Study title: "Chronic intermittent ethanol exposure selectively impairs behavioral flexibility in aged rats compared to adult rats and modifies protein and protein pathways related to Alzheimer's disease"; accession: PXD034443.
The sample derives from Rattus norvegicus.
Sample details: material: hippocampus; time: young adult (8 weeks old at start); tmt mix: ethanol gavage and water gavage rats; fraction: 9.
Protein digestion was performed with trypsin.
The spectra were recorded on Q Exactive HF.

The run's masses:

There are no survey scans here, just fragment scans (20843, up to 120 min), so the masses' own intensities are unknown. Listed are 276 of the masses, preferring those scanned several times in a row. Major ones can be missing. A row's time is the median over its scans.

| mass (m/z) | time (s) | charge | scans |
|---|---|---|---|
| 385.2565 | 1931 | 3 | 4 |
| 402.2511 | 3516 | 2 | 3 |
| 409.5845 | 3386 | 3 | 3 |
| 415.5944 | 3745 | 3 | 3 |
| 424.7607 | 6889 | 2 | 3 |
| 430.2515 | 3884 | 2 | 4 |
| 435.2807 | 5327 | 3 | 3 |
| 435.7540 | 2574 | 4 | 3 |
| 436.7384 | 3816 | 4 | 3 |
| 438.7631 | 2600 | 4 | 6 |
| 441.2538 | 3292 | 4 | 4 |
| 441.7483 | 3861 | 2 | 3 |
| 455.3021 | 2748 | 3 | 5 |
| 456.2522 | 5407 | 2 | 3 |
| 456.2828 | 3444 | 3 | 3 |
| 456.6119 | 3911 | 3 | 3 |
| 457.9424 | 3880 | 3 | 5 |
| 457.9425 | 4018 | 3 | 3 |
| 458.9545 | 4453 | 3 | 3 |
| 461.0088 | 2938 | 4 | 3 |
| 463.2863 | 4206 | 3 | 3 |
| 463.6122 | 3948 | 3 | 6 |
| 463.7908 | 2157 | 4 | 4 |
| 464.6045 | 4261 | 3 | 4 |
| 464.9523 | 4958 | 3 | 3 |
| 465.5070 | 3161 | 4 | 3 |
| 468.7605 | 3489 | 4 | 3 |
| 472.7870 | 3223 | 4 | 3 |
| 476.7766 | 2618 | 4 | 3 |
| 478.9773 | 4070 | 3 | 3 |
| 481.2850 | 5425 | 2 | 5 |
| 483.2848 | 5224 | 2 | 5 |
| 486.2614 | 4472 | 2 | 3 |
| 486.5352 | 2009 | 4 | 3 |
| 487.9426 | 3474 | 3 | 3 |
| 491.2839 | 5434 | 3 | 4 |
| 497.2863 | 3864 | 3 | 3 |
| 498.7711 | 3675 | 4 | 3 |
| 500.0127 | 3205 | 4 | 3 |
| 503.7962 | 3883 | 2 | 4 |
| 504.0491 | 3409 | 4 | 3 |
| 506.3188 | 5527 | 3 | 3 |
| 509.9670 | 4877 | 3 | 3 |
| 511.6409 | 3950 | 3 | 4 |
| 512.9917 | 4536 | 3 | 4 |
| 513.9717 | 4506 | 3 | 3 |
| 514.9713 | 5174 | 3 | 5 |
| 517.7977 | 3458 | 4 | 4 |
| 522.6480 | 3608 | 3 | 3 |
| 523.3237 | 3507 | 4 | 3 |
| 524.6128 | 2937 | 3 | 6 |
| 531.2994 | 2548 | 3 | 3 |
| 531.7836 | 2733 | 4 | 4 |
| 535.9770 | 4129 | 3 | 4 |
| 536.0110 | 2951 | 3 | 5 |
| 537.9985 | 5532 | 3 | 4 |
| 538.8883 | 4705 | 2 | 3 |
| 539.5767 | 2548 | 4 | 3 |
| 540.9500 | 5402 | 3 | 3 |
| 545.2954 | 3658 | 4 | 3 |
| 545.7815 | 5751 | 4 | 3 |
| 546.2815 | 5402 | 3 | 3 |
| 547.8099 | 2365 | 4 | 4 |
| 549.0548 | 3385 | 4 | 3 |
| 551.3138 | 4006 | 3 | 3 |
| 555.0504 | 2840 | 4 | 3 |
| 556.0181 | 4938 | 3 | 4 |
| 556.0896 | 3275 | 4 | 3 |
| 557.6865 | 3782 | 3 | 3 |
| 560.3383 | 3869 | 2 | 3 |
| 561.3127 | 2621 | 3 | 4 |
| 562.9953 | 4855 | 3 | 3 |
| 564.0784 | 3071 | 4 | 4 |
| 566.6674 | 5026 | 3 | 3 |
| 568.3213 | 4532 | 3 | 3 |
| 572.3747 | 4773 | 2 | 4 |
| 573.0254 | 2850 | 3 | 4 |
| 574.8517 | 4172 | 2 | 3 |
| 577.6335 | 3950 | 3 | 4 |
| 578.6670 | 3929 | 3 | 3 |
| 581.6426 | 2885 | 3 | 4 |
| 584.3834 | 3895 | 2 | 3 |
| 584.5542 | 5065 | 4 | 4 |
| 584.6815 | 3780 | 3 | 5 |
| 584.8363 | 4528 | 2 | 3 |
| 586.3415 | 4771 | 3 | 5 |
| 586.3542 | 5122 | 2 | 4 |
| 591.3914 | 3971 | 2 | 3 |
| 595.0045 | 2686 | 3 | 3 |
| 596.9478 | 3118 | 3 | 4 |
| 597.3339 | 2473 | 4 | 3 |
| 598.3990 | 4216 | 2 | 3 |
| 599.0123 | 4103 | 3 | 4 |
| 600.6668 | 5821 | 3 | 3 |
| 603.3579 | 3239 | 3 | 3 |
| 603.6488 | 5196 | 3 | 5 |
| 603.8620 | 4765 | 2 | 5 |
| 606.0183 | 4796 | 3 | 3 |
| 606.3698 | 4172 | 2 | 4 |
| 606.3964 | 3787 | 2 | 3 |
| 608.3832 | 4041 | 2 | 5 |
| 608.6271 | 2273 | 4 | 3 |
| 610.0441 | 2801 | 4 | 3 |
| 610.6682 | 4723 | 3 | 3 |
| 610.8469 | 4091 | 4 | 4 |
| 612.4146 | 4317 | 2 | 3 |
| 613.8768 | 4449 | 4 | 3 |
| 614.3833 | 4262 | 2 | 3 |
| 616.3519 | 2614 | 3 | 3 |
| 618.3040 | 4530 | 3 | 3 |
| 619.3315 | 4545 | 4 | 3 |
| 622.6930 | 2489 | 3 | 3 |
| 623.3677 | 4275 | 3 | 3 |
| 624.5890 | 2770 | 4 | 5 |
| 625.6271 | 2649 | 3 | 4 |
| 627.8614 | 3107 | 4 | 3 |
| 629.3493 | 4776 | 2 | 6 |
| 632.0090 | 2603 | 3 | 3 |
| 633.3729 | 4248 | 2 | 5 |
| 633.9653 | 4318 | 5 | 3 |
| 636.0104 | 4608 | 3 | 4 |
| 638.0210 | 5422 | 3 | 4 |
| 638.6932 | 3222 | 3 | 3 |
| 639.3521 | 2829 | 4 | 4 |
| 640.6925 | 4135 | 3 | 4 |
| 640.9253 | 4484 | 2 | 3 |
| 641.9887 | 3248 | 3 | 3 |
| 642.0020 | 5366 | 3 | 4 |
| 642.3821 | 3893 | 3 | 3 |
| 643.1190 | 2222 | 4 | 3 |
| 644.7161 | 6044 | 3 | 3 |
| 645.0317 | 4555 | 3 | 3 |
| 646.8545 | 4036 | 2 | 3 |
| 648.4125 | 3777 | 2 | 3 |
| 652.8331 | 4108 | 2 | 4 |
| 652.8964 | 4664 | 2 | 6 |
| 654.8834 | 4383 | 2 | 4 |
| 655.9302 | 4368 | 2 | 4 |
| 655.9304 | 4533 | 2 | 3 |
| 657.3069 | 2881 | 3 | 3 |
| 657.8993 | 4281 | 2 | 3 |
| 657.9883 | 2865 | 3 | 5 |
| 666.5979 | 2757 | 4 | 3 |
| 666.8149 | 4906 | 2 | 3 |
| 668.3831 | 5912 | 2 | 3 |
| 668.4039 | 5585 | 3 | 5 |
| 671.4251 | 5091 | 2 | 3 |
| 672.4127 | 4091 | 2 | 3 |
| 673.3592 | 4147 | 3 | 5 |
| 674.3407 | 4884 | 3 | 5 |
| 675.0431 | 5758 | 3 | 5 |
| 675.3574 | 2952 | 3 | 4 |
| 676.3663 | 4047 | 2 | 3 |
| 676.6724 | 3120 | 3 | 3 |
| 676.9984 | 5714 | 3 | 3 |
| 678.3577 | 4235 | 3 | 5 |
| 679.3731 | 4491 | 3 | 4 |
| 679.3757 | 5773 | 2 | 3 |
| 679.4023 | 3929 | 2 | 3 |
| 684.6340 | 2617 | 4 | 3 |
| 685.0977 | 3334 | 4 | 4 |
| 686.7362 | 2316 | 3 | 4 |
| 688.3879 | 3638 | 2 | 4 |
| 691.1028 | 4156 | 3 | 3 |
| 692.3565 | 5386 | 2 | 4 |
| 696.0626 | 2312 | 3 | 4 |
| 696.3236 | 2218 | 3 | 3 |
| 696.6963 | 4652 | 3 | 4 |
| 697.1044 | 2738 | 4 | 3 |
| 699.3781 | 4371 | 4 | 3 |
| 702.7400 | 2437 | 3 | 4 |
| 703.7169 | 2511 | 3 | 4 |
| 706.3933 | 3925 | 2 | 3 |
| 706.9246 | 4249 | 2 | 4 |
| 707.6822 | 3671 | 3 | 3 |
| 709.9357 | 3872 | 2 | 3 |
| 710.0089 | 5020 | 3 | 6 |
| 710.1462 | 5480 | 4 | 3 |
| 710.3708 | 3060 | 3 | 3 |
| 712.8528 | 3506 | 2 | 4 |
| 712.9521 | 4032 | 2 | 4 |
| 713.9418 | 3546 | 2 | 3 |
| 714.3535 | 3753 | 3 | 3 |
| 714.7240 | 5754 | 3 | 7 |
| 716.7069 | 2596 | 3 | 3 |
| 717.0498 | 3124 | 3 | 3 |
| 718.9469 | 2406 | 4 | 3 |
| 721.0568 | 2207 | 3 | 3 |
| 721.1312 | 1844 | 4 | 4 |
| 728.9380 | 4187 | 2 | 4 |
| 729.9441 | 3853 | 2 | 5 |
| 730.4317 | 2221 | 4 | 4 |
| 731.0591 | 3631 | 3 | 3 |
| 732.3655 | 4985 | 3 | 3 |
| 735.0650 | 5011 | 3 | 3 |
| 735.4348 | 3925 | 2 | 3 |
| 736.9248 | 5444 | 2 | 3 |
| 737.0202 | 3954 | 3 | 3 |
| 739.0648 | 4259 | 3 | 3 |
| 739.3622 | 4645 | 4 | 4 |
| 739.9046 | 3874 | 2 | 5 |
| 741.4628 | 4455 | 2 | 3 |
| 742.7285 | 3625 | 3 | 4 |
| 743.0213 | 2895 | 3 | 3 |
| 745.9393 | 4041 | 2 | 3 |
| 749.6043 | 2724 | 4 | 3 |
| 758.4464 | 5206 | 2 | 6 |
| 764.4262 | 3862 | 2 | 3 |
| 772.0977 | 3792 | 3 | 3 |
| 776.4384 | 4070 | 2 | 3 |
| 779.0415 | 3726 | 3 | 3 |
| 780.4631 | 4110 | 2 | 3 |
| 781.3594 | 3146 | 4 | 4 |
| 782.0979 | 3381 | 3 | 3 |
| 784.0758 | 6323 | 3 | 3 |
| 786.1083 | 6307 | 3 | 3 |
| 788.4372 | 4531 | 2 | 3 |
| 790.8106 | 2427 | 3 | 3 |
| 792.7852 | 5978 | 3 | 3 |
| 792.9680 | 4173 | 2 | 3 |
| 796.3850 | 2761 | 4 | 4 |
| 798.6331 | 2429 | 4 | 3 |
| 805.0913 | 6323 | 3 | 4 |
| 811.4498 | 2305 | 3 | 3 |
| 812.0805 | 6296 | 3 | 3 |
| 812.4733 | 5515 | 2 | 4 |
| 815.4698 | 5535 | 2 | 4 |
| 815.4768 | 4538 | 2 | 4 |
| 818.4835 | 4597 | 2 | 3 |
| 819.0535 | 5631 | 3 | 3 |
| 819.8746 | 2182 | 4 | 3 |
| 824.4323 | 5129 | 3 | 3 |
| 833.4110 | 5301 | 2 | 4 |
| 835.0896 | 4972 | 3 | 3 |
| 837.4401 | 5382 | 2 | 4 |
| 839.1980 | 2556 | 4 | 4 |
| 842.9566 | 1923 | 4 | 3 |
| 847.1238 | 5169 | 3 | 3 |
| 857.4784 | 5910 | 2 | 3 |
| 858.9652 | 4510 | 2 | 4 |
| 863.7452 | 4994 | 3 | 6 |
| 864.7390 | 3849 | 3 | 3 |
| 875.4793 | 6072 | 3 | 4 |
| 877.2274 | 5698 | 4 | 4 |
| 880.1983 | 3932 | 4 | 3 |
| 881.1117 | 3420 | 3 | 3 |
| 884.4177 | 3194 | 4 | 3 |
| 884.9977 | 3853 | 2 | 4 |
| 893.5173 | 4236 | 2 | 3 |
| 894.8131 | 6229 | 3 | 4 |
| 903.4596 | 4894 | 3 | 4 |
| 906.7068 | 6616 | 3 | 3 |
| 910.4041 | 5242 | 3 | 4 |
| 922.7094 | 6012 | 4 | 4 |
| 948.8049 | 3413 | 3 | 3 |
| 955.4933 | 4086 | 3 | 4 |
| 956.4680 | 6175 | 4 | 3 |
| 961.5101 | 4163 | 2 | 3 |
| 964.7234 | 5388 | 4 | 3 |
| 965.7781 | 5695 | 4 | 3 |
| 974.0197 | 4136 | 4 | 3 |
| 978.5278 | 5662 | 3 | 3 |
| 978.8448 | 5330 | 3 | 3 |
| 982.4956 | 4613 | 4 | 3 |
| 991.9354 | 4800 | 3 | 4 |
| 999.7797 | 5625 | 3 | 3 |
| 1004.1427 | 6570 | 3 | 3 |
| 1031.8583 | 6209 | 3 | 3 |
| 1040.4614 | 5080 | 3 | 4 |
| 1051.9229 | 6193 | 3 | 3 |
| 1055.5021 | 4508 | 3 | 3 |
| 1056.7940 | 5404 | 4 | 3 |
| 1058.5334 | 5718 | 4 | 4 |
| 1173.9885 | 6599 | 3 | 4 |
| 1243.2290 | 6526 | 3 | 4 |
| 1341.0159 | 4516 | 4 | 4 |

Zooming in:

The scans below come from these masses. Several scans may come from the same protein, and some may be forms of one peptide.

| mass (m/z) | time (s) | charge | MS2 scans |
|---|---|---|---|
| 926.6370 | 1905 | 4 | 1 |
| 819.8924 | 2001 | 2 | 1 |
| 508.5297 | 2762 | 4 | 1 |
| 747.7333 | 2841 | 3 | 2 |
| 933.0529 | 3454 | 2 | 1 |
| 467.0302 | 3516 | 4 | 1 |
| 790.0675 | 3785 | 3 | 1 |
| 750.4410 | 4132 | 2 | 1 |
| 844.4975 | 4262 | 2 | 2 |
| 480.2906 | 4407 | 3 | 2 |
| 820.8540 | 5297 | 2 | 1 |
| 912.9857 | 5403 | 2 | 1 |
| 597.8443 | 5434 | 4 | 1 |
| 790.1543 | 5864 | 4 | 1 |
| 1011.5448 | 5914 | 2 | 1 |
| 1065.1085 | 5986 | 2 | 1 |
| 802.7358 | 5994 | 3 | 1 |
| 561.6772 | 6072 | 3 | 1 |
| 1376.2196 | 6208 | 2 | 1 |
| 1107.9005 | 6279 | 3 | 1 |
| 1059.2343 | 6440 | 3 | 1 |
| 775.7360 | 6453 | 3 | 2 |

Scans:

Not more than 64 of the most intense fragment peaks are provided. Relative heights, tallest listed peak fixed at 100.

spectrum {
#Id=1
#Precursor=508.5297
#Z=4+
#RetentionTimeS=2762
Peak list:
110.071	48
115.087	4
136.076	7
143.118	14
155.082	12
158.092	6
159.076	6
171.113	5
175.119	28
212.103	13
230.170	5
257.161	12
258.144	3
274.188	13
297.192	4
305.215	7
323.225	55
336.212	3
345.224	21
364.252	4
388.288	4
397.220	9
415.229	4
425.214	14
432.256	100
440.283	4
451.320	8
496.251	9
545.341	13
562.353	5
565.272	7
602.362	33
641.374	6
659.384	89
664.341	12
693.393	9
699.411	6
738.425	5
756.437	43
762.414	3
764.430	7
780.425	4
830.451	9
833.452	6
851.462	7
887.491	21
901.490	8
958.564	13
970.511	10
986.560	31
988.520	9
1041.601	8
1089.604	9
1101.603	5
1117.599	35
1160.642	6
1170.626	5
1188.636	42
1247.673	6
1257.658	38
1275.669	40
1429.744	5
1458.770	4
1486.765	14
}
Candidates, best first:
  (tmtpro)-SSLHASVMASPGGLSAVR - 99%
Fragment matches: 110.071 (imm(H)); 143.118 (internal-GL-CO); 155.082 (internal-PG); 158.092 (y1-NH3); 159.076 (internal-AS); 171.113 (internal-GL); 175.119 (y1); 212.103 (internal-PGG); 257.161 (y2-NH3); 258.144 (internal-ASV); 274.188 (y2); 305.215 (whole tag); 345.224 (y3); 364.252 (a1); 415.229 (y4-NH3); 432.256 (y4); 545.341 (y5); 602.362 (y6); 641.374 (y7-H2O); 659.384 (y7); 738.425 (y8-H2O); 756.437 (y8); 887.491 (b6); 958.564 (a7); 986.560 (b7); 1089.604 (a8); 1117.599 (b8); 1160.642 (a9); 1170.626 (b9-H2O); 1188.636 (b9); 1247.673 (a10); 1257.658 (b10-H2O); 1275.669 (b10); 1429.744 (b12); 1458.770 (a13); 1486.765 (b13)

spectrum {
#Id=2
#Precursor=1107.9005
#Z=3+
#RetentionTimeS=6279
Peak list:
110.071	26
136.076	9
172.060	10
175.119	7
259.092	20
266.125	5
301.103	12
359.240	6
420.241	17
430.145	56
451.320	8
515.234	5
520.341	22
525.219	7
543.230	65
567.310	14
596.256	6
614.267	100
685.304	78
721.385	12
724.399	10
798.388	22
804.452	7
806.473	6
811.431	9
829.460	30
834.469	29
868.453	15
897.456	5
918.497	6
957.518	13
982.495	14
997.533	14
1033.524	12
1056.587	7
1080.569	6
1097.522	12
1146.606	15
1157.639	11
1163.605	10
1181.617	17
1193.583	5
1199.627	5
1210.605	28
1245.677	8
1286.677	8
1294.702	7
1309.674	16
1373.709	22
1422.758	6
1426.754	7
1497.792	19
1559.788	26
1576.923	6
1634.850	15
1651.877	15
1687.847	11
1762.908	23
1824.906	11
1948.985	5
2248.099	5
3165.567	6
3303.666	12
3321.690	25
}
Candidates, best first:
  (tmtpro)-DFPGIYTTINAHQWSETVQPIMEALR - 99%
Fragment matches: 110.071 (imm(H)); 136.076 (imm(Y)); 175.119 (y1); 359.240 (y3); 420.241 (b1); 567.310 (b2); 721.385 (b4); 806.473 (a5); 829.460 (y7); 834.469 (b5); 957.518 (y8); 997.533 (b6); 1056.587 (y9); 1080.569 (b7-H2O); 1157.639 (y10); 1181.617 (b8-H2O); 1199.627 (b8); 1286.677 (y11); 1294.702 (b9-H2O); 1373.709 (y12); 1426.754 (b10); 1497.792 (b11); 1559.788 (y13); 1634.850 (b12); 1687.847 (y14); 1762.908 (b13); 1824.906 (y15); 1948.985 (b14); 2248.099 (b17-H2O); 3321.690 (precursor)

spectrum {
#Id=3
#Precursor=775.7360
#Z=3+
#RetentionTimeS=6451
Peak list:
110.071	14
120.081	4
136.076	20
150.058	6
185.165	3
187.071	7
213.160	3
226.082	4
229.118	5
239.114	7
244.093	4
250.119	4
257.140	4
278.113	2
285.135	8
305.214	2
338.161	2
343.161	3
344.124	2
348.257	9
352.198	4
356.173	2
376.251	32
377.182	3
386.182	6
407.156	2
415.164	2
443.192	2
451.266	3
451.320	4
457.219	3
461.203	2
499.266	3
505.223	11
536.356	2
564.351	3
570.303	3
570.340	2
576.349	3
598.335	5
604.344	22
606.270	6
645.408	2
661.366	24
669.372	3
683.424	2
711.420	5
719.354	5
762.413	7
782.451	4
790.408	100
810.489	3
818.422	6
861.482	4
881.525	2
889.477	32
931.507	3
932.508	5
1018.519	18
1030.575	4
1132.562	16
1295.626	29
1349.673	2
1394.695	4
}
Candidates, best first:
  (tmtpro)-APMGEVENYVIVLTHFAM - 99%
Fragment matches: 110.071 (imm(H)); 120.081 (imm(F)); 136.076 (imm(Y)); 150.058 (y1); 185.165 (internal-VI-CO); 187.071 (internal-GE); 213.160 (internal-VI); 226.082 (internal-EN-H2O); 229.118 (internal-EV); 239.114 (internal-TH); 244.093 (internal-EN); 250.119 (internal-NY-CO); 257.140 (internal-HF-CO); 278.113 (internal-NY); 285.135 (internal-HF); 305.214 (whole tag); 343.161 (internal-VEN); 348.257 (a1); 352.198 (internal-LTH); 356.173 (internal-HFA); 376.251 (b1); 377.182 (internal-NYV); 386.182 (internal-THF); 407.156 (internal-ENY); 415.164 (internal-PMGE); 451.266 (internal-VLTH); 457.219 (internal-THFA); 499.266 (internal-LTHF); 505.223 (y4); 576.349 (a3); 604.344 (b3); 606.270 (y5); 661.366 (b4); 719.354 (y6); 762.413 (a5); 790.408 (b5); 818.422 (y7); 861.482 (a6); 889.477 (b6); 931.507 (y8); 1018.519 (b7); 1030.575 (y9); 1132.562 (b8); 1295.626 (b9); 1394.695 (b10)

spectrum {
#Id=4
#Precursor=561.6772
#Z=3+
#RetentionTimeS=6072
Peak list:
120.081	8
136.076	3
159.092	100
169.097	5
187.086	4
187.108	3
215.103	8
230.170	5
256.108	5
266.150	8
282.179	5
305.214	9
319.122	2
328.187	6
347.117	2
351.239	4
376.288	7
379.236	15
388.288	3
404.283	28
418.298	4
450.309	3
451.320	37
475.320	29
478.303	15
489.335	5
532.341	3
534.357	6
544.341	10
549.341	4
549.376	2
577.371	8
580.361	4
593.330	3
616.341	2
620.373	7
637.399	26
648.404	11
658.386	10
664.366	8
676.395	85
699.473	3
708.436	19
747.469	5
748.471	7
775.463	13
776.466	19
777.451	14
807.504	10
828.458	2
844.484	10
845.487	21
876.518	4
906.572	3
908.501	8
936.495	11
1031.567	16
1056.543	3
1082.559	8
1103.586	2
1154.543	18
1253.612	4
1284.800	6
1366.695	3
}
Candidates, best first:
  VDLAPPALVVAWK(tmtpro) - 99%
Fragment matches: 159.092 (imm(W)); 187.108 (a2); 215.103 (b2); 266.150 (internal-APP); 282.179 (internal-LAP); 305.214 (whole tag); 328.187 (b3); 379.236 (internal-LAPP); 451.320 (y1); 478.303 (internal-PPALV); 577.371 (internal-PPALVV); 593.330 (b6); 620.373 (y2-NH3); 637.399 (y2); 664.366 (b7); 708.436 (y3); 777.451 (b8); 807.504 (y4); 876.518 (b9); 906.572 (y5); 1284.800 (y9)

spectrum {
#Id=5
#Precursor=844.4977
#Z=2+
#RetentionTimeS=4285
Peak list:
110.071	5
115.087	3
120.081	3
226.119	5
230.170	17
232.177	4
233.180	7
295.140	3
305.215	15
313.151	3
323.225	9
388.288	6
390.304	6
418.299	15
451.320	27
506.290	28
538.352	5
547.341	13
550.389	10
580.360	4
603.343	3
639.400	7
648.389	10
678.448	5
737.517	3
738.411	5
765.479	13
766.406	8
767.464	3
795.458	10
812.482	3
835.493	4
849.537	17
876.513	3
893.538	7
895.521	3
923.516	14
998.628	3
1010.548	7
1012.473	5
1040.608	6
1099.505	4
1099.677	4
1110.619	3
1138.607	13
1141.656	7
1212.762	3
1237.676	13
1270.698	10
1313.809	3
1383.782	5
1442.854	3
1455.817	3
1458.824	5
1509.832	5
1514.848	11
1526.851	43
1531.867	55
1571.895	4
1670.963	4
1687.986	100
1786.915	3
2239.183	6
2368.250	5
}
Candidates, best first:
  (tmtpro)-LETFQSQVK(tmtpro) - 99%
Fragment matches: 120.081 (imm(F)); 305.215 (whole tag); 390.304 (a1); 418.299 (b1); 451.320 (y1); 547.341 (b2); 550.389 (y2); 648.389 (b3); 678.448 (y3); 765.479 (y4); 767.464 (a4); 795.458 (b4); 835.493 (precursor-H2O^2); 876.513 (y5-NH3); 893.538 (y5); 895.521 (a5); 923.516 (b5); 1010.548 (b6); 1040.608 (y6); 1110.619 (a7); 1138.607 (b7); 1141.656 (y7); 1237.676 (b8); 1270.698 (y8); 1687.986 (precursor)
Looks chimeric with: (tmtpro)-K(tmtpro)GGFTLTEEYDDK(tmtpro)QPLTSK(tmtpro) [z=4] - 538.352 (y2); 639.400 (y3); 849.537 (y5); 998.628 (b4); 1099.677 (b5); 1212.762 (b6); 1313.809 (b7); 1442.854 (b8); 1571.895 (b9)

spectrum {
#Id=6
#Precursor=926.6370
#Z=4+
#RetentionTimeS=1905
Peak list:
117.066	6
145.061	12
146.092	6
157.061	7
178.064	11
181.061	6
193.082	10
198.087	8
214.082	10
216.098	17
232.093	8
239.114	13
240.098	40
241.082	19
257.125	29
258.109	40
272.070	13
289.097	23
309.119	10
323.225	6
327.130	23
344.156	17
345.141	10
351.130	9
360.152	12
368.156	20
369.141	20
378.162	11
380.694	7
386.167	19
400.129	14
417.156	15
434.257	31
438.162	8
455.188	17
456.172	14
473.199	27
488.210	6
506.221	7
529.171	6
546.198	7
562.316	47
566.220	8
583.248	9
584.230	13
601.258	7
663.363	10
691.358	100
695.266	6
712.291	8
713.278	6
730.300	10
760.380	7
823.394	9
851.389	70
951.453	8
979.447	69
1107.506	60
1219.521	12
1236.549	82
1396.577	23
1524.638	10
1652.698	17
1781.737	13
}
Candidates, best first:
  (tmtpro)-EQEC(cam)QQEC(cam)QQESQQESQQESQQEQQGSS - 99%
Fragment matches: 117.066 (internal-GS-CO); 145.061 (internal-GS); 193.082 (y2); 198.087 (internal-SQ-H2O); 216.098 (internal-SQ); 232.093 (y3-H2O); 240.098 (internal-QE-H2O); 257.125 (internal-QQ); 258.109 (internal-QE); 289.097 (internal-C(cam)Q); 327.130 (internal-QES-H2O); 344.156 (internal-SQQ); 345.141 (internal-QES); 360.152 (y4-H2O); 368.156 (internal-QQE-H2O); 378.162 (y4); 386.167 (internal-QQE); 417.156 (internal-C(cam)QQ); 434.257 (b1); 473.199 (internal-QQES); 488.210 (y5-H2O); 506.221 (y5); 546.198 (internal-QEC(cam)Q); 562.316 (b2); 663.363 (a3); 691.358 (b3); 823.394 (a4); 851.389 (b4); 951.453 (a5); 979.447 (b5); 1107.506 (b6); 1219.521 (b7-NH3); 1236.549 (b7); 1396.577 (b8); 1524.638 (b9); 1652.698 (b10); 1781.737 (b11)

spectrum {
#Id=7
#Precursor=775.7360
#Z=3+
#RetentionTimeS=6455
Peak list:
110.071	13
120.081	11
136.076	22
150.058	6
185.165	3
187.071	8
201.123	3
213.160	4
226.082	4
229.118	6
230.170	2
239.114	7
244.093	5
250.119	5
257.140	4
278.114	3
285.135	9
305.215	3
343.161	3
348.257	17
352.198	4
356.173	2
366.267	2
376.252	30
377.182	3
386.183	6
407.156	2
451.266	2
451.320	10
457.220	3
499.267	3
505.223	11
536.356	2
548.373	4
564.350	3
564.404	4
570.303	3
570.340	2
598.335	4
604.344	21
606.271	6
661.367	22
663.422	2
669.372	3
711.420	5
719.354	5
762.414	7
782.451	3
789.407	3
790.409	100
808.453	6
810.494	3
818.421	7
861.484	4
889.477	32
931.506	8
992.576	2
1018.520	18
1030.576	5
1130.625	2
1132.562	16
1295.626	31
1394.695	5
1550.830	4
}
Same precursor as scan 3 and at about the same time. Recurring here: scan 3's b10, y1, y4, y5, y6, y7, y8 and y9.
Candidates, best first:
  (tmtpro)-APMGEVENYVIVLTHFAM - 99%
Fragment matches: 110.071 (imm(H)); 120.081 (imm(F)); 136.076 (imm(Y)); 150.058 (y1); 185.165 (internal-VI-CO); 187.071 (internal-GE); 201.123 (internal-EV-CO); 213.160 (internal-VI); 226.082 (internal-EN-H2O); 229.118 (internal-EV); 239.114 (internal-TH); 244.093 (internal-EN); 250.119 (internal-NY-CO); 257.140 (internal-HF-CO); 278.114 (internal-NY); 285.135 (internal-HF); 305.215 (whole tag); 343.161 (internal-VEN); 348.257 (a1); 352.198 (internal-LTH); 356.173 (internal-HFA); 376.252 (b1); 377.182 (internal-NYV); 386.183 (internal-THF); 407.156 (internal-ENY); 451.266 (internal-VLTH); 457.220 (internal-THFA); 499.267 (internal-LTHF); 505.223 (y4); 604.344 (b3); 606.271 (y5); 661.367 (b4); 719.354 (y6); 762.414 (a5); 790.409 (b5); 818.421 (y7); 861.484 (a6); 889.477 (b6); 931.506 (y8); 1018.520 (b7); 1030.576 (y9); 1132.562 (b8); 1295.626 (b9); 1394.695 (b10)

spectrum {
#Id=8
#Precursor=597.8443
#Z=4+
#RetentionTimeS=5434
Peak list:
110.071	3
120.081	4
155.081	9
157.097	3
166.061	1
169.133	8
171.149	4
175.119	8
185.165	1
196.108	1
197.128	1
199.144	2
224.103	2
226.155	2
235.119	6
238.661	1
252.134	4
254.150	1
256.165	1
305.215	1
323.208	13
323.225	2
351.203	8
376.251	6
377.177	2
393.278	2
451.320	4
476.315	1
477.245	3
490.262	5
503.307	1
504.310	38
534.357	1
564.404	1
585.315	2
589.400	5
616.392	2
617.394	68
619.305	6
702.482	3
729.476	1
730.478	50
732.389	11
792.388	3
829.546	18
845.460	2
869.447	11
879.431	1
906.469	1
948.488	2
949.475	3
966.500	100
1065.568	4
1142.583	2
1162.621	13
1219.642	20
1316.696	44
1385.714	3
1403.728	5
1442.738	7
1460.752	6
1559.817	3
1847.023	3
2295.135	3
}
Candidates, best first:
  (tmtpro)-AQLLVVGSPGPVPHLELSDR - 99%
Fragment matches: 110.071 (imm(H)); 155.081 (internal-PG); 157.097 (internal-VG); 169.133 (internal-PV-CO); 171.149 (internal-VV-CO); 175.119 (y1); 197.128 (internal-PV); 199.144 (internal-VV); 235.119 (internal-PH); 252.134 (internal-PGP); 254.150 (internal-GPV); 256.165 (internal-VVG); 305.215 (whole tag); 351.203 (internal-PGPV); 376.251 (b1); 377.177 (y3); 476.315 (a2); 477.245 (internal-PHLE); 490.262 (y4); 504.310 (b2); 585.315 (internal-PGPVPH); 589.400 (a3); 617.394 (b3); 619.305 (y5); 702.482 (a4); 730.478 (b4); 732.389 (y6); 829.546 (b5); 869.447 (y7); 948.488 (y8-H2O); 949.475 (y8-NH3); 966.500 (y8); 1065.568 (y9); 1162.621 (y10); 1219.642 (y11); 1316.696 (y12); 1385.714 (y13-H2O); 1403.728 (y13); 1442.738 (y14-H2O); 1460.752 (y14); 1559.817 (y15)

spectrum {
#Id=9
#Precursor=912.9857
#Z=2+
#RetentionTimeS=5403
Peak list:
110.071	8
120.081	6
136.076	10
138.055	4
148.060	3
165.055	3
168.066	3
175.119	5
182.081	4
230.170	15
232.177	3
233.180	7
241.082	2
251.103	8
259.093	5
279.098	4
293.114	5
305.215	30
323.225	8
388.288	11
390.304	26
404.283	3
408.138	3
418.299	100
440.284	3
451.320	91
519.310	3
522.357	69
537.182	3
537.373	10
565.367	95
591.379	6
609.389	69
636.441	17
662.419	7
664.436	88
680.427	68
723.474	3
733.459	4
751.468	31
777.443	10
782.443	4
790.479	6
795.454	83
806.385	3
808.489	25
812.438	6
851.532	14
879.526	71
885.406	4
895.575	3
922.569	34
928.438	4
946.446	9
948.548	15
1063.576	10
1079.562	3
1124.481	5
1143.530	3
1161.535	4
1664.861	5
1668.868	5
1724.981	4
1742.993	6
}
Candidates, best first:
  (tmtpro)-LFVSGAC(triox)DASAK(tmtpro) - 90%
Fragment matches: 120.081 (imm(F)); 305.215 (whole tag); 390.304 (a1); 418.299 (b1); 451.320 (y1); 522.357 (y2); 537.373 (a2); 565.367 (b2); 591.379 (y3-H2O); 609.389 (y3); 636.441 (a3); 662.419 (y4-H2O); 664.436 (b3); 680.427 (y4); 723.474 (a4); 733.459 (b4-H2O); 751.468 (b4); 777.443 (y5-H2O); 790.479 (b5-H2O); 795.454 (y5); 808.489 (b5); 851.532 (a6); 879.526 (b6); 928.438 (y6-H2O); 946.446 (y6); 1143.530 (y9-H2O); 1161.535 (y9)

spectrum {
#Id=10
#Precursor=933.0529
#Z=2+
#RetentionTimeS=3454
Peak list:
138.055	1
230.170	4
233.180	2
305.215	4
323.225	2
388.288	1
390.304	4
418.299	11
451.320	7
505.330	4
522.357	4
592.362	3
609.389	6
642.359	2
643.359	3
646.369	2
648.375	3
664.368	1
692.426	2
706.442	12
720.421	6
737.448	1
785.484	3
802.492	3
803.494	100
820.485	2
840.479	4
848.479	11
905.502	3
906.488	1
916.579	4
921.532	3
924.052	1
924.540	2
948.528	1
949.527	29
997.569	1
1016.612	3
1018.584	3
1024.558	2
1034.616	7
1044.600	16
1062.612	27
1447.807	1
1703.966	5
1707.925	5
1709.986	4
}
Candidates, best first:
  (tmtpro)-ISSQQTIPPSAK(tmtpro) - 99%
Fragment matches: 305.215 (whole tag); 390.304 (a1); 418.299 (b1); 451.320 (y1); 505.330 (b2); 522.357 (y2); 592.362 (b3); 609.389 (y3); 692.426 (a4); 706.442 (y4); 720.421 (b4); 785.484 (y5-H2O); 803.494 (y5); 820.485 (a5); 848.479 (b5); 916.579 (y6); 921.532 (a6); 924.052 (precursor-H2O^2); 924.540 (precursor-NH3^2); 949.527 (b6); 1034.616 (a7); 1044.600 (b7-H2O); 1062.612 (b7); 1447.807 (y11)

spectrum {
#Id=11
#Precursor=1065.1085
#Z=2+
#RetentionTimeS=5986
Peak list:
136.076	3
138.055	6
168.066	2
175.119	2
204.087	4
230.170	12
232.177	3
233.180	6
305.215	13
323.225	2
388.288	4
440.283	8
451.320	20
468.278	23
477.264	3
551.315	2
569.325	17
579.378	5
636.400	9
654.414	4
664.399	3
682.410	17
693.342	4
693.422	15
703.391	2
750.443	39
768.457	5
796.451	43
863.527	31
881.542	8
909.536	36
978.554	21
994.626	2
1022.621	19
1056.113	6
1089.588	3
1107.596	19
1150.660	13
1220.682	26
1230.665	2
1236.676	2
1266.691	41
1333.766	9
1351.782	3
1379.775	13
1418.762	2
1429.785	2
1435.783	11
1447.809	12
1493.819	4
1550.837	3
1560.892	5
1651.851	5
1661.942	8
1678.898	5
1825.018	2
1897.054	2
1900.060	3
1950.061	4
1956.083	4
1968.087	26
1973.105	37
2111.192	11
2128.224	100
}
Candidates, best first:
  (tmtpro)-YTLNILEDIGGGQK(tmtpro) - 99%
Fragment matches: 136.076 (imm(Y)); 305.215 (whole tag); 440.283 (a1); 451.320 (y1); 468.278 (b1); 551.315 (b2-H2O); 569.325 (b2); 579.378 (y2); 636.400 (y3); 654.414 (a3); 664.399 (b3-H2O); 682.410 (b3); 693.422 (y4); 750.443 (y5); 768.457 (a4); 796.451 (b4); 863.527 (y6); 881.542 (a5); 909.536 (b5); 978.554 (y7); 994.626 (a6); 1022.621 (b6); 1056.113 (precursor-H2O^2); 1089.588 (y8-H2O); 1107.596 (y8); 1220.682 (y9); 1266.691 (b8); 1333.766 (y10); 1351.782 (a9); 1379.775 (b9); 1429.785 (y11-H2O); 1447.809 (y11); 1493.819 (b11); 1550.837 (b12); 1560.892 (y12); 1661.942 (y13); 1678.898 (b13)

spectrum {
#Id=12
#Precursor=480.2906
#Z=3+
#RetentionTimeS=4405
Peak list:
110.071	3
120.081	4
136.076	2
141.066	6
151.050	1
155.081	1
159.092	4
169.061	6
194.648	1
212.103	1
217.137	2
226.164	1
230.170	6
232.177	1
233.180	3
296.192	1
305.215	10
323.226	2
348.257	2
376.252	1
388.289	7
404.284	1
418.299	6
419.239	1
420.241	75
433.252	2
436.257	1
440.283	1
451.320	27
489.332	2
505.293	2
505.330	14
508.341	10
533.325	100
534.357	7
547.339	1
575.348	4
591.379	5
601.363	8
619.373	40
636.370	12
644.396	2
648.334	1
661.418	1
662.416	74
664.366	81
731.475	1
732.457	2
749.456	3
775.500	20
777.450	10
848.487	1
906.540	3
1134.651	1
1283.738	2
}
Candidates, best first:
  (tmtpro)-DMLINPK(tmtpro) - 20%
  (tmtpro)-DLMINPK(tmtpro) - 15%
  other - 65%
The order of two neighbouring residues is in doubt.
Fragment matches, assuming the first: 212.103 (internal-NP); 226.164 (y1^2); 305.215 (whole tag); 420.241 (b1); 451.320 (y1); 636.370 (a3); 662.416 (y3); 664.366 (b3); 749.456 (a4); 775.500 (y4); 777.450 (b4)

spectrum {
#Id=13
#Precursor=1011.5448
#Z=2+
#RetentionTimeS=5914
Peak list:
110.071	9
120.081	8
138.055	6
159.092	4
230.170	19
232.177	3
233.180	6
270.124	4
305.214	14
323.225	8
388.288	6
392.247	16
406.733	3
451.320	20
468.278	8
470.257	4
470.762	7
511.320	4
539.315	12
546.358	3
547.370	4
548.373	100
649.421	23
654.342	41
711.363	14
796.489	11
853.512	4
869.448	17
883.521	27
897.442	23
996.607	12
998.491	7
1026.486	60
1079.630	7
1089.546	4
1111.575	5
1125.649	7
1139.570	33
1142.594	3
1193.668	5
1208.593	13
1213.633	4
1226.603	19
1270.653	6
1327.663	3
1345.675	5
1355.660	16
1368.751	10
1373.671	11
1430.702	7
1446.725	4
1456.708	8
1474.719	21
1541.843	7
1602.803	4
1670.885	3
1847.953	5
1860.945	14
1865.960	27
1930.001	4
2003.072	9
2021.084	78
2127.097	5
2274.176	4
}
Candidates, best first:
  (tmtpro)-SFDGWEISFTPK(tmtpro) - 99%
Fragment matches: 120.081 (imm(F)); 159.092 (imm(W)); 305.214 (whole tag); 392.247 (b1); 451.320 (y1); 511.320 (a2); 539.315 (b2); 548.373 (y2); 649.421 (y3); 654.342 (b3); 711.363 (b4); 796.489 (y4); 869.448 (a5); 883.521 (y5); 897.442 (b5); 996.607 (y6); 998.491 (a6); 1026.486 (b6); 1111.575 (a7); 1125.649 (y7); 1139.570 (b7); 1208.593 (b8-H2O); 1226.603 (b8); 1345.675 (a9); 1355.660 (b9-H2O); 1368.751 (y9); 1373.671 (b9); 1446.725 (a10); 1456.708 (b10-H2O); 1474.719 (b10)

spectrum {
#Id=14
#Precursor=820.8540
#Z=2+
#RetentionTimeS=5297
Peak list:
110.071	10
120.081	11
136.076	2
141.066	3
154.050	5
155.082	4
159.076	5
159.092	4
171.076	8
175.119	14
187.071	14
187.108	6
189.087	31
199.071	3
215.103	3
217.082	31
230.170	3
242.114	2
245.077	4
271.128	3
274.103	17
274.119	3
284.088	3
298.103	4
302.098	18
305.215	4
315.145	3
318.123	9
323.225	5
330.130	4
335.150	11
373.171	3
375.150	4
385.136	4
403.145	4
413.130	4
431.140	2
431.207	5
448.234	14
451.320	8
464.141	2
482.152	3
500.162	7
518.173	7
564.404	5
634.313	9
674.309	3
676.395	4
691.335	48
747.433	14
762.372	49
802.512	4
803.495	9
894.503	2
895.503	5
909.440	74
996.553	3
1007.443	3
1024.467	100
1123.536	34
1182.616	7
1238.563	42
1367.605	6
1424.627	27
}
Candidates, best first:
  SEGEDVDFAGWLC(cam)R - 99%
Fragment matches: 120.081 (imm(F)); 159.076 (internal-EG-CO); 159.092 (imm(W)); 175.119 (y1); 187.071 (internal-EG); 187.108 (internal-DV-CO); 189.087 (a2); 199.071 (b2-H2O); 215.103 (internal-DV); 217.082 (b2); 245.077 (internal-ED); 274.103 (b3); 274.119 (internal-LC(cam)); 284.088 (internal-GED-H2O); 302.098 (internal-GED); 315.145 (internal-AGW); 318.123 (y2-NH3); 330.130 (internal-DVD); 335.150 (y2); 375.150 (a4); 385.136 (b4-H2O); 403.145 (b4); 431.140 (internal-EGED); 431.207 (y3-NH3); 448.234 (y3); 500.162 (b5-H2O); 518.173 (b5); 634.313 (y4); 674.309 (y5-NH3); 691.335 (y5); 762.372 (y6); 909.440 (y7); 1007.443 (y8-NH3); 1024.467 (y8); 1123.536 (y9); 1238.563 (y10); 1367.605 (y11); 1424.627 (y12)

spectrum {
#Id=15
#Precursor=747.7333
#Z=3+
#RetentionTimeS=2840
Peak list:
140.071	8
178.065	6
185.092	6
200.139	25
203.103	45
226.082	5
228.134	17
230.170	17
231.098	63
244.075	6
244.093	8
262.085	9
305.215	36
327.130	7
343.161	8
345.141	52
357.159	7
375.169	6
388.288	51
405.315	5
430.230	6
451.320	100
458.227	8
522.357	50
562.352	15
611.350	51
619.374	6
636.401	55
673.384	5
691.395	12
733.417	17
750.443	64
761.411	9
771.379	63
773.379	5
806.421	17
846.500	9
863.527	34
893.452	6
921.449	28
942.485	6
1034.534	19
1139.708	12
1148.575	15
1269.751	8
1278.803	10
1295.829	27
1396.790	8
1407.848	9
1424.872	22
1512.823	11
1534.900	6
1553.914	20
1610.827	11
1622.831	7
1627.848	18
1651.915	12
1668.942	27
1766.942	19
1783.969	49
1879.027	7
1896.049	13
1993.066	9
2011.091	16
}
Candidates, best first:
  TENLDDEEK(tmtpro)LNNAK(tmtpro) - 99%
Fragment matches: 200.139 (internal-NL-CO); 203.103 (a2); 226.082 (internal-EN-H2O); 228.134 (internal-NL); 231.098 (b2); 244.093 (internal-EN); 305.215 (whole tag); 327.130 (b3-H2O); 343.161 (internal-NLD); 345.141 (b3); 430.230 (a4); 451.320 (y1); 458.227 (b4); 522.357 (y2); 562.352 (internal-EK(tmtpro)); 619.374 (y3-NH3); 636.401 (y3); 673.384 (internal-EEK(tmtpro)-H2O); 691.395 (internal-EEK(tmtpro)); 733.417 (y4-NH3); 750.443 (y4); 806.421 (internal-DEEK(tmtpro)); 846.500 (y5-NH3); 863.527 (y5); 1278.803 (y6-NH3); 1295.829 (y6); 1407.848 (y7-NH3); 1424.872 (y7); 1553.914 (y8); 1651.915 (y9-NH3); 1668.942 (y9); 1766.942 (y10-NH3); 1783.969 (y10); 1879.027 (y11-H2O); 2011.091 (y12)

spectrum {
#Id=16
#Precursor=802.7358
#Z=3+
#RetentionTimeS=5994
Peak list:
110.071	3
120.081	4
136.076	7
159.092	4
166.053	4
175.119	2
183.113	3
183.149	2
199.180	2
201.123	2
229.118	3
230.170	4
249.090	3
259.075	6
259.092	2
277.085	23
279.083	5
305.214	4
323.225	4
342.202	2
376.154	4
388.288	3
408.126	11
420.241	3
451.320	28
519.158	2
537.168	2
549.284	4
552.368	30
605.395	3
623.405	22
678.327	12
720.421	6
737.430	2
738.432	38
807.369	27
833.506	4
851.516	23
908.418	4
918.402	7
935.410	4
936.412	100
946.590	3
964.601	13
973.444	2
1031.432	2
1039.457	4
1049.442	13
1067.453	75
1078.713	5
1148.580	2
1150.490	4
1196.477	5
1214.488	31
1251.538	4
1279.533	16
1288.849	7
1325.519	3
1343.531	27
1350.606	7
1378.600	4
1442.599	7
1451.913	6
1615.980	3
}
Candidates, best first:
  (tmtpro)-DEEEEMM(ox)EVLLDATK(tmtpro) - 98%
Fragment matches: 201.123 (internal-EV-CO); 229.118 (internal-EV); 249.090 (internal-M(ox)E-CO); 259.075 (internal-M(ox)E-H2O); 259.092 (internal-EE); 277.085 (internal-M(ox)E); 279.083 (internal-MM(ox)); 305.214 (whole tag); 342.202 (internal-EVL); 376.154 (internal-M(ox)EV); 408.126 (internal-EMM(ox)); 420.241 (b1); 451.320 (y1); 537.168 (internal-EEMM(ox)); 549.284 (b2); 552.368 (y2); 605.395 (y3-H2O); 623.405 (y3); 678.327 (b3); 720.421 (y4-H2O); 738.432 (y4); 807.369 (b4); 833.506 (y5-H2O); 851.516 (y5); 908.418 (a5); 918.402 (b5-H2O); 936.412 (b5); 946.590 (y6-H2O); 964.601 (y6); 1039.457 (a6); 1049.442 (b6-H2O); 1067.453 (b6); 1150.490 (b7-CH4SO); 1196.477 (b7-H2O); 1214.488 (b7); 1279.533 (b8-CH4SO); 1325.519 (b8-H2O); 1343.531 (b8); 1378.600 (b9-CH4SO); 1442.599 (b9)

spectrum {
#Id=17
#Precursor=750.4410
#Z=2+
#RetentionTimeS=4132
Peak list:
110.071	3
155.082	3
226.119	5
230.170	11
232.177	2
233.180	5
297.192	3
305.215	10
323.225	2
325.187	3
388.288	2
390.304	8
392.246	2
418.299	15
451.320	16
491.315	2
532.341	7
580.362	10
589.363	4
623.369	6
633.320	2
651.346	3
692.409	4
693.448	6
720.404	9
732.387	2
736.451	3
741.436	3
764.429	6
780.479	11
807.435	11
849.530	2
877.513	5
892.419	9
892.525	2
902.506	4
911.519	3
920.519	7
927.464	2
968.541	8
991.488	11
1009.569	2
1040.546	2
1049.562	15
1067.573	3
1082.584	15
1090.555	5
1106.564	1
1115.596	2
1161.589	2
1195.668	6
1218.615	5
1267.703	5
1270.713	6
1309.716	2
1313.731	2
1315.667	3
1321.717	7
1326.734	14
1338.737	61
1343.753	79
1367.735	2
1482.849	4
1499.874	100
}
Candidates, best first:
  (tmtpro)-INGMSIEK(tmtpro) - 99%
Fragment matches: 305.215 (whole tag); 390.304 (a1); 418.299 (b1); 451.320 (y1); 532.341 (b2); 580.362 (y2); 589.363 (b3); 692.409 (a4); 693.448 (y3); 720.404 (b4); 741.436 (precursor-H2O^2); 780.479 (y4); 807.435 (b5); 892.525 (a6); 902.506 (b6-H2O); 911.519 (y5); 920.519 (b6); 968.541 (y6); 1049.562 (b7); 1082.584 (y7); 1499.874 (precursor)

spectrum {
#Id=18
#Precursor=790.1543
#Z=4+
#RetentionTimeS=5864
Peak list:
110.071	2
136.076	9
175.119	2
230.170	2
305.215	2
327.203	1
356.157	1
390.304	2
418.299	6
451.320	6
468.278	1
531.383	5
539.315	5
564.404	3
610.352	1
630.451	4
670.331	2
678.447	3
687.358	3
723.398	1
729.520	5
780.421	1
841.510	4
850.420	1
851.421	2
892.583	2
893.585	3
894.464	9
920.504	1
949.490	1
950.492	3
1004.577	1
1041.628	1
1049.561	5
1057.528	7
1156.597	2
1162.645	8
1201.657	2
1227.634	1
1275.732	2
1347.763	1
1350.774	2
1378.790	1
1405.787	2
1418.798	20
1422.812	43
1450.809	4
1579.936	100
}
Candidates, best first:
  (tmtpro)-YAPSGNYVAC(cam)GGLDNIC(cam)SIYNLK(tmtpro) - 99%
Fragment matches: 136.076 (imm(Y)); 305.215 (whole tag); 451.320 (y1); 468.278 (b1); 539.315 (b2); 564.404 (y2); 678.447 (y3); 723.398 (b4); 780.421 (b5); 841.510 (y4); 894.464 (b6); 1041.628 (y6); 1057.528 (b7); 1156.597 (b8); 1201.657 (y7); 1227.634 (b9)

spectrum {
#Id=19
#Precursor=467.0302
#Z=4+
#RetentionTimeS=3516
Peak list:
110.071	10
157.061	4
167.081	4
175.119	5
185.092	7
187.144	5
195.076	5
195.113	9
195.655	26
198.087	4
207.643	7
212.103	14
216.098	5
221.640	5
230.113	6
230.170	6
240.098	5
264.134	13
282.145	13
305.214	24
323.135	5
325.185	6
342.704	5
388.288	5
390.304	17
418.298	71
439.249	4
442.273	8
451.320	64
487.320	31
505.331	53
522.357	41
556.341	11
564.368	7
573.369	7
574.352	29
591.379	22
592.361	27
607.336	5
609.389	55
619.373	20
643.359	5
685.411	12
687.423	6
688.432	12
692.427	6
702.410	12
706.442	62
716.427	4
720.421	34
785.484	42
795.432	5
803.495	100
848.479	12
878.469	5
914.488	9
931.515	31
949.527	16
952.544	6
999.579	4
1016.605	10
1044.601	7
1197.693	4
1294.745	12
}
The same neutral mass as scan 10, at another charge. Recurring here: that scan's b4, b5, b6, y1, y2, y3, y4 and y5.
Candidates, best first:
  (tmtpro)-ISSQQTIPPSAK(tmtpro) - 99%
Fragment matches: 167.081 (internal-PS-H2O); 185.092 (internal-PS); 195.113 (internal-PP); 198.087 (internal-SQ-H2O); 212.103 (internal-QT-H2O); 216.098 (internal-SQ); 230.113 (internal-QT); 264.134 (internal-PPS-H2O); 282.145 (internal-PPS); 305.214 (whole tag); 390.304 (a1); 418.298 (b1); 451.320 (y1); 487.320 (b2-H2O); 505.331 (b2); 522.357 (y2); 564.368 (a3); 574.352 (b3-H2O); 591.379 (y3-H2O); 592.361 (b3); 609.389 (y3); 688.432 (y4-H2O); 692.427 (a4); 702.410 (b4-H2O); 706.442 (y4); 720.421 (b4); 785.484 (y5-H2O); 803.495 (y5); 848.479 (b5); 931.515 (b6-H2O); 949.527 (b6); 1044.601 (b7-H2O)

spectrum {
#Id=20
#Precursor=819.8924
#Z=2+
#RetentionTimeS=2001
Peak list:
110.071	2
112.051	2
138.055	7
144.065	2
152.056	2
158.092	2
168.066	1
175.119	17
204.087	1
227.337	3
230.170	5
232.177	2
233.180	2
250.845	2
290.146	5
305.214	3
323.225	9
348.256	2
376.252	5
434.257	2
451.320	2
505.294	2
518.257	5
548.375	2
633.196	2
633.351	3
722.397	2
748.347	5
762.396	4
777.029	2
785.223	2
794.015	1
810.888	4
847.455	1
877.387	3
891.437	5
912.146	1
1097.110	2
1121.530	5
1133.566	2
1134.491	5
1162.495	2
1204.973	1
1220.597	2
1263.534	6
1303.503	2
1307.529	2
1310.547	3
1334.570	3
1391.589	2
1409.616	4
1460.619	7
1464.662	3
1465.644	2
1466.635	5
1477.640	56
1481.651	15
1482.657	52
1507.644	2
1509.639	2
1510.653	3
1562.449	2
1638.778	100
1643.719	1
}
Candidates, best first:
  (tmtpro)-AEQEETEVEDR - 99%
Fragment matches: 158.092 (y1-NH3); 175.119 (y1); 290.146 (y2); 305.214 (whole tag); 348.256 (a1); 376.252 (b1); 505.294 (b2); 518.257 (y4); 633.351 (b3); 748.347 (y6); 762.396 (b4); 810.888 (precursor-H2O^2); 877.387 (y7); 891.437 (b5); 1121.530 (b7); 1134.491 (y9); 1220.597 (b8); 1263.534 (y10); 1464.662 (b10); 1638.778 (precursor)

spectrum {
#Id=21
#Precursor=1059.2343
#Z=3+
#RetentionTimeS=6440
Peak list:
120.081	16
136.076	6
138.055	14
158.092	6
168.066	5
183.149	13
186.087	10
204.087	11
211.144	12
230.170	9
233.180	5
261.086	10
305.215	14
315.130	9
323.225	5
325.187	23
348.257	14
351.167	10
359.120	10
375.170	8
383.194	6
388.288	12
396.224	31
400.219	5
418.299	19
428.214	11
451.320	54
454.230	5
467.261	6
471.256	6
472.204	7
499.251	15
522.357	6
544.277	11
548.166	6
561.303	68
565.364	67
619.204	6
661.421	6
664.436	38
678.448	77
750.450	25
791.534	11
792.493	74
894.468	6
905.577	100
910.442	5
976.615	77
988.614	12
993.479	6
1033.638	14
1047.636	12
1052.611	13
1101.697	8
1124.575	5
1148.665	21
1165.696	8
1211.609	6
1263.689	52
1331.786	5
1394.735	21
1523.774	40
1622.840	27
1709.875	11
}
Candidates, best first:
  (tmtpro)-LFVQLAGDDMEVSATELM(ox)NILNK(tmtpro) - 99%
Fragment matches: 120.081 (imm(F)); 305.215 (whole tag); 359.120 (internal-AGDD); 375.170 (internal-LM(ox)N); 418.299 (b1); 451.320 (y1); 565.364 (b2); 661.421 (y3-NH3); 664.436 (b3); 678.448 (y3); 791.534 (y4); 792.493 (b4); 905.577 (b5); 976.615 (b6); 988.614 (y6-CH4SO); 1033.638 (b7); 1052.611 (y6); 1101.697 (y7-CH4SO); 1148.665 (b8); 1165.696 (y7); 1263.689 (b9); 1331.786 (y9-CH4SO); 1394.735 (b10); 1523.774 (b11); 1622.840 (b12); 1709.875 (b13)

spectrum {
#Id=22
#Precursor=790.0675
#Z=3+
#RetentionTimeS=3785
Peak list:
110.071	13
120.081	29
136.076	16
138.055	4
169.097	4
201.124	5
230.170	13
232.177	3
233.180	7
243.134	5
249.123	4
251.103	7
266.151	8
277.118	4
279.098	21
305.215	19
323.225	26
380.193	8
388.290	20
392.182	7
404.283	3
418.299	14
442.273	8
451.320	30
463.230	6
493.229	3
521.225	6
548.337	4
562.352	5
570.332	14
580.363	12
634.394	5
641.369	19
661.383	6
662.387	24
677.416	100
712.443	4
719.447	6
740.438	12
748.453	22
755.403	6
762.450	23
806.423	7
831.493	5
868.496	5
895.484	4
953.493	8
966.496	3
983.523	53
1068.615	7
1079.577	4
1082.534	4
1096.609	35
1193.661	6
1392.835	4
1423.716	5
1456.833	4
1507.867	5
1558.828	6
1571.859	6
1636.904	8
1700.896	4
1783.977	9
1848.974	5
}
Candidates, best first:
  YDIEFEDK(tmtpro)EM(ox)APEK(tmtpro) - 99%
Fragment matches: 120.081 (imm(F)); 136.076 (imm(Y)); 251.103 (a2); 279.098 (b2); 305.215 (whole tag); 392.182 (b3); 451.320 (y1); 493.229 (a4); 521.225 (b4); 562.352 (y2-H2O); 580.363 (y2); 677.416 (y3); 748.453 (y4); 806.423 (internal-EDK(tmtpro)E); 831.493 (y5-CH4SO); 895.484 (y5); 1392.835 (y7-CH4SO); 1456.833 (y7); 1507.867 (y8-CH4SO); 1571.859 (y8); 1636.904 (y9-CH4SO); 1700.896 (y9); 1783.977 (y10-CH4SO)

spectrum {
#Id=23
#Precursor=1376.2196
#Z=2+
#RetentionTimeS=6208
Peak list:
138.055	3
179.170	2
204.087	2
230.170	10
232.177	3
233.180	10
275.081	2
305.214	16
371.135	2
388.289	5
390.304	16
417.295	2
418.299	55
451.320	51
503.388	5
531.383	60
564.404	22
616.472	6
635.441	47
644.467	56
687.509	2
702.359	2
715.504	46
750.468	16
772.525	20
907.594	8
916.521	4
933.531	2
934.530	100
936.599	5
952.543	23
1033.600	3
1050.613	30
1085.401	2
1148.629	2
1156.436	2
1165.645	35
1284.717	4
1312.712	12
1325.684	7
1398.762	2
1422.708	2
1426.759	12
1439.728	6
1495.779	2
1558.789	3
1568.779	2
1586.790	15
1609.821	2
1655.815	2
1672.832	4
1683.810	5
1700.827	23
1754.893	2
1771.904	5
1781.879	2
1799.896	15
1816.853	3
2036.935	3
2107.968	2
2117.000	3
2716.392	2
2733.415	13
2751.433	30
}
Candidates, best first:
  (tmtpro)-LLLAGYDDFNC(cam)NVW(ox)DALK(tmtpro) - 90%
Fragment matches: 275.081 (internal-NC(cam)); 305.214 (whole tag); 390.304 (a1); 418.299 (b1); 451.320 (y1); 503.388 (a2); 531.383 (b2); 564.404 (y2); 616.472 (a3); 635.441 (y3); 644.467 (b3); 687.509 (a4); 715.504 (b4); 750.468 (y4); 772.525 (b5); 934.530 (y5-H2O); 952.543 (y5); 1033.600 (y6-H2O); 1050.613 (b7); 1148.629 (y7-NH3); 1165.645 (b8); 1284.717 (a9); 1312.712 (b9); 1325.684 (y8); 1398.762 (a10); 1422.708 (y9-NH3); 1426.759 (b10); 1439.728 (y9); 1558.789 (a11); 1568.779 (b11-H2O); 1586.790 (b11); 1672.832 (a12); 1683.810 (b12-NH3); 1700.827 (b12); 1771.904 (a13); 1781.879 (b13-H2O); 1799.896 (b13); 1816.853 (y12); 2036.935 (y14); 2107.968 (y15); 2117.000 (b15); 2751.433 (precursor)

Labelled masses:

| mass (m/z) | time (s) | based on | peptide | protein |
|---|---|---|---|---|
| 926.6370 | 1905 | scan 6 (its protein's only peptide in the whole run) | (tmtpro)-EQEC(cam)QQEC(cam)QQESQQESQQESQQEQQGSS | S100a16 (rests on one peptide) |
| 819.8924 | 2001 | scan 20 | (tmtpro)-AEQEETEVEDR | Pip4k2b |
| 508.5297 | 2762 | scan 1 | (tmtpro)-SSLHASVMASPGGLSAVR | Anln |
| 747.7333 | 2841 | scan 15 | TENLDDEEK(tmtpro)LNNAK(tmtpro) | Lcp1 |
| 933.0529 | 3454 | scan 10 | (tmtpro)-ISSQQTIPPSAK(tmtpro) | Idh3g |
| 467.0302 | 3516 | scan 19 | (tmtpro)-ISSQQTIPPSAK(tmtpro) | Idh3g |
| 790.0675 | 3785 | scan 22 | YDIEFEDK(tmtpro)EM(ox)APEK(tmtpro) | L1cam |
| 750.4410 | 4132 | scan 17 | (tmtpro)-INGMSIEK(tmtpro) | L1cam |
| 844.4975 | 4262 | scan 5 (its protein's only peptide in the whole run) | (tmtpro)-LETFQSQVK(tmtpro) | Dnajc10 (rests on one peptide) |
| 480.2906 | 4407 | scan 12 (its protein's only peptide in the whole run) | (tmtpro)-DMLINPK(tmtpro) (only a guess) | Trpm4, if the peptide is right (rests on one peptide) |
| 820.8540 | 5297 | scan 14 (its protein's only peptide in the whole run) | SEGEDVDFAGWLC(cam)R | Map2k2 (rests on one peptide) |
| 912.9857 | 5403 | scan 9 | (tmtpro)-LFVSGAC(triox)DASAK(tmtpro) | Gnb1 |
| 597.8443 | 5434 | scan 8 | (tmtpro)-AQLLVVGSPGPVPHLELSDR | L1cam |
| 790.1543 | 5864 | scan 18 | (tmtpro)-YAPSGNYVAC(cam)GGLDNIC(cam)SIYNLK(tmtpro) | Gnb1 (or a close relative) |
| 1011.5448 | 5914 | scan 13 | (tmtpro)-SFDGWEISFTPK(tmtpro) | Tnr |
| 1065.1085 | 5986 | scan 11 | (tmtpro)-YTLNILEDIGGGQK(tmtpro) | Lcp1 |
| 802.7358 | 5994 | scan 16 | (tmtpro)-DEEEEMM(ox)EVLLDATK(tmtpro) | Tnr |
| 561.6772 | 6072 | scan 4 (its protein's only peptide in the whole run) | VDLAPPALVVAWK(tmtpro) | Gnl1 (rests on one peptide) |
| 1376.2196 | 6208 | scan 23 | (tmtpro)-LLLAGYDDFNC(cam)NVW(ox)DALK(tmtpro) | Gnb1 |
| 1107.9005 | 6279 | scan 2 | (tmtpro)-DFPGIYTTINAHQWSETVQPIMEALR | Cops8 |
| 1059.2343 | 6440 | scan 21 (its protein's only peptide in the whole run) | (tmtpro)-LFVQLAGDDMEVSATELM(ox)NILNK(tmtpro) | Capns1 (rests on one peptide) |
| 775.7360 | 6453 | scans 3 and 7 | (tmtpro)-APMGEVENYVIVLTHFAM | Tnr |

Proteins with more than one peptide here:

- Scans 3, 7, 13 and 16: 3 peptides of Tenascin-R (Tnr, Q05546). These scans cover residues 440-451, 811-825 and 973-990 of its 1356 residues.
- Scans 8, 17 and 22: 3 peptides of Neural cell adhesion molecule L1 (L1cam, Q05695). These scans cover residues 367-374, 603-622 and 647-660 of its 1259 residues.
- Scans 9, 18 and 23: 3 peptides of Guanine nucleotide-binding protein G(I)/G(S)/G(T) subunit beta-1 (Gnb1, P54311). These scans cover residues 105-127, 198-209 and 284-301 of its 340 residues. 1 of the peptides could also come from a close relative.
- Scans 11 and 15: 2 peptides of Lymphocyte cytosolic protein 1 (Lcp1, A0A8I6G984). These scans cover residues 594-607 and 663-676 of its 719 residues.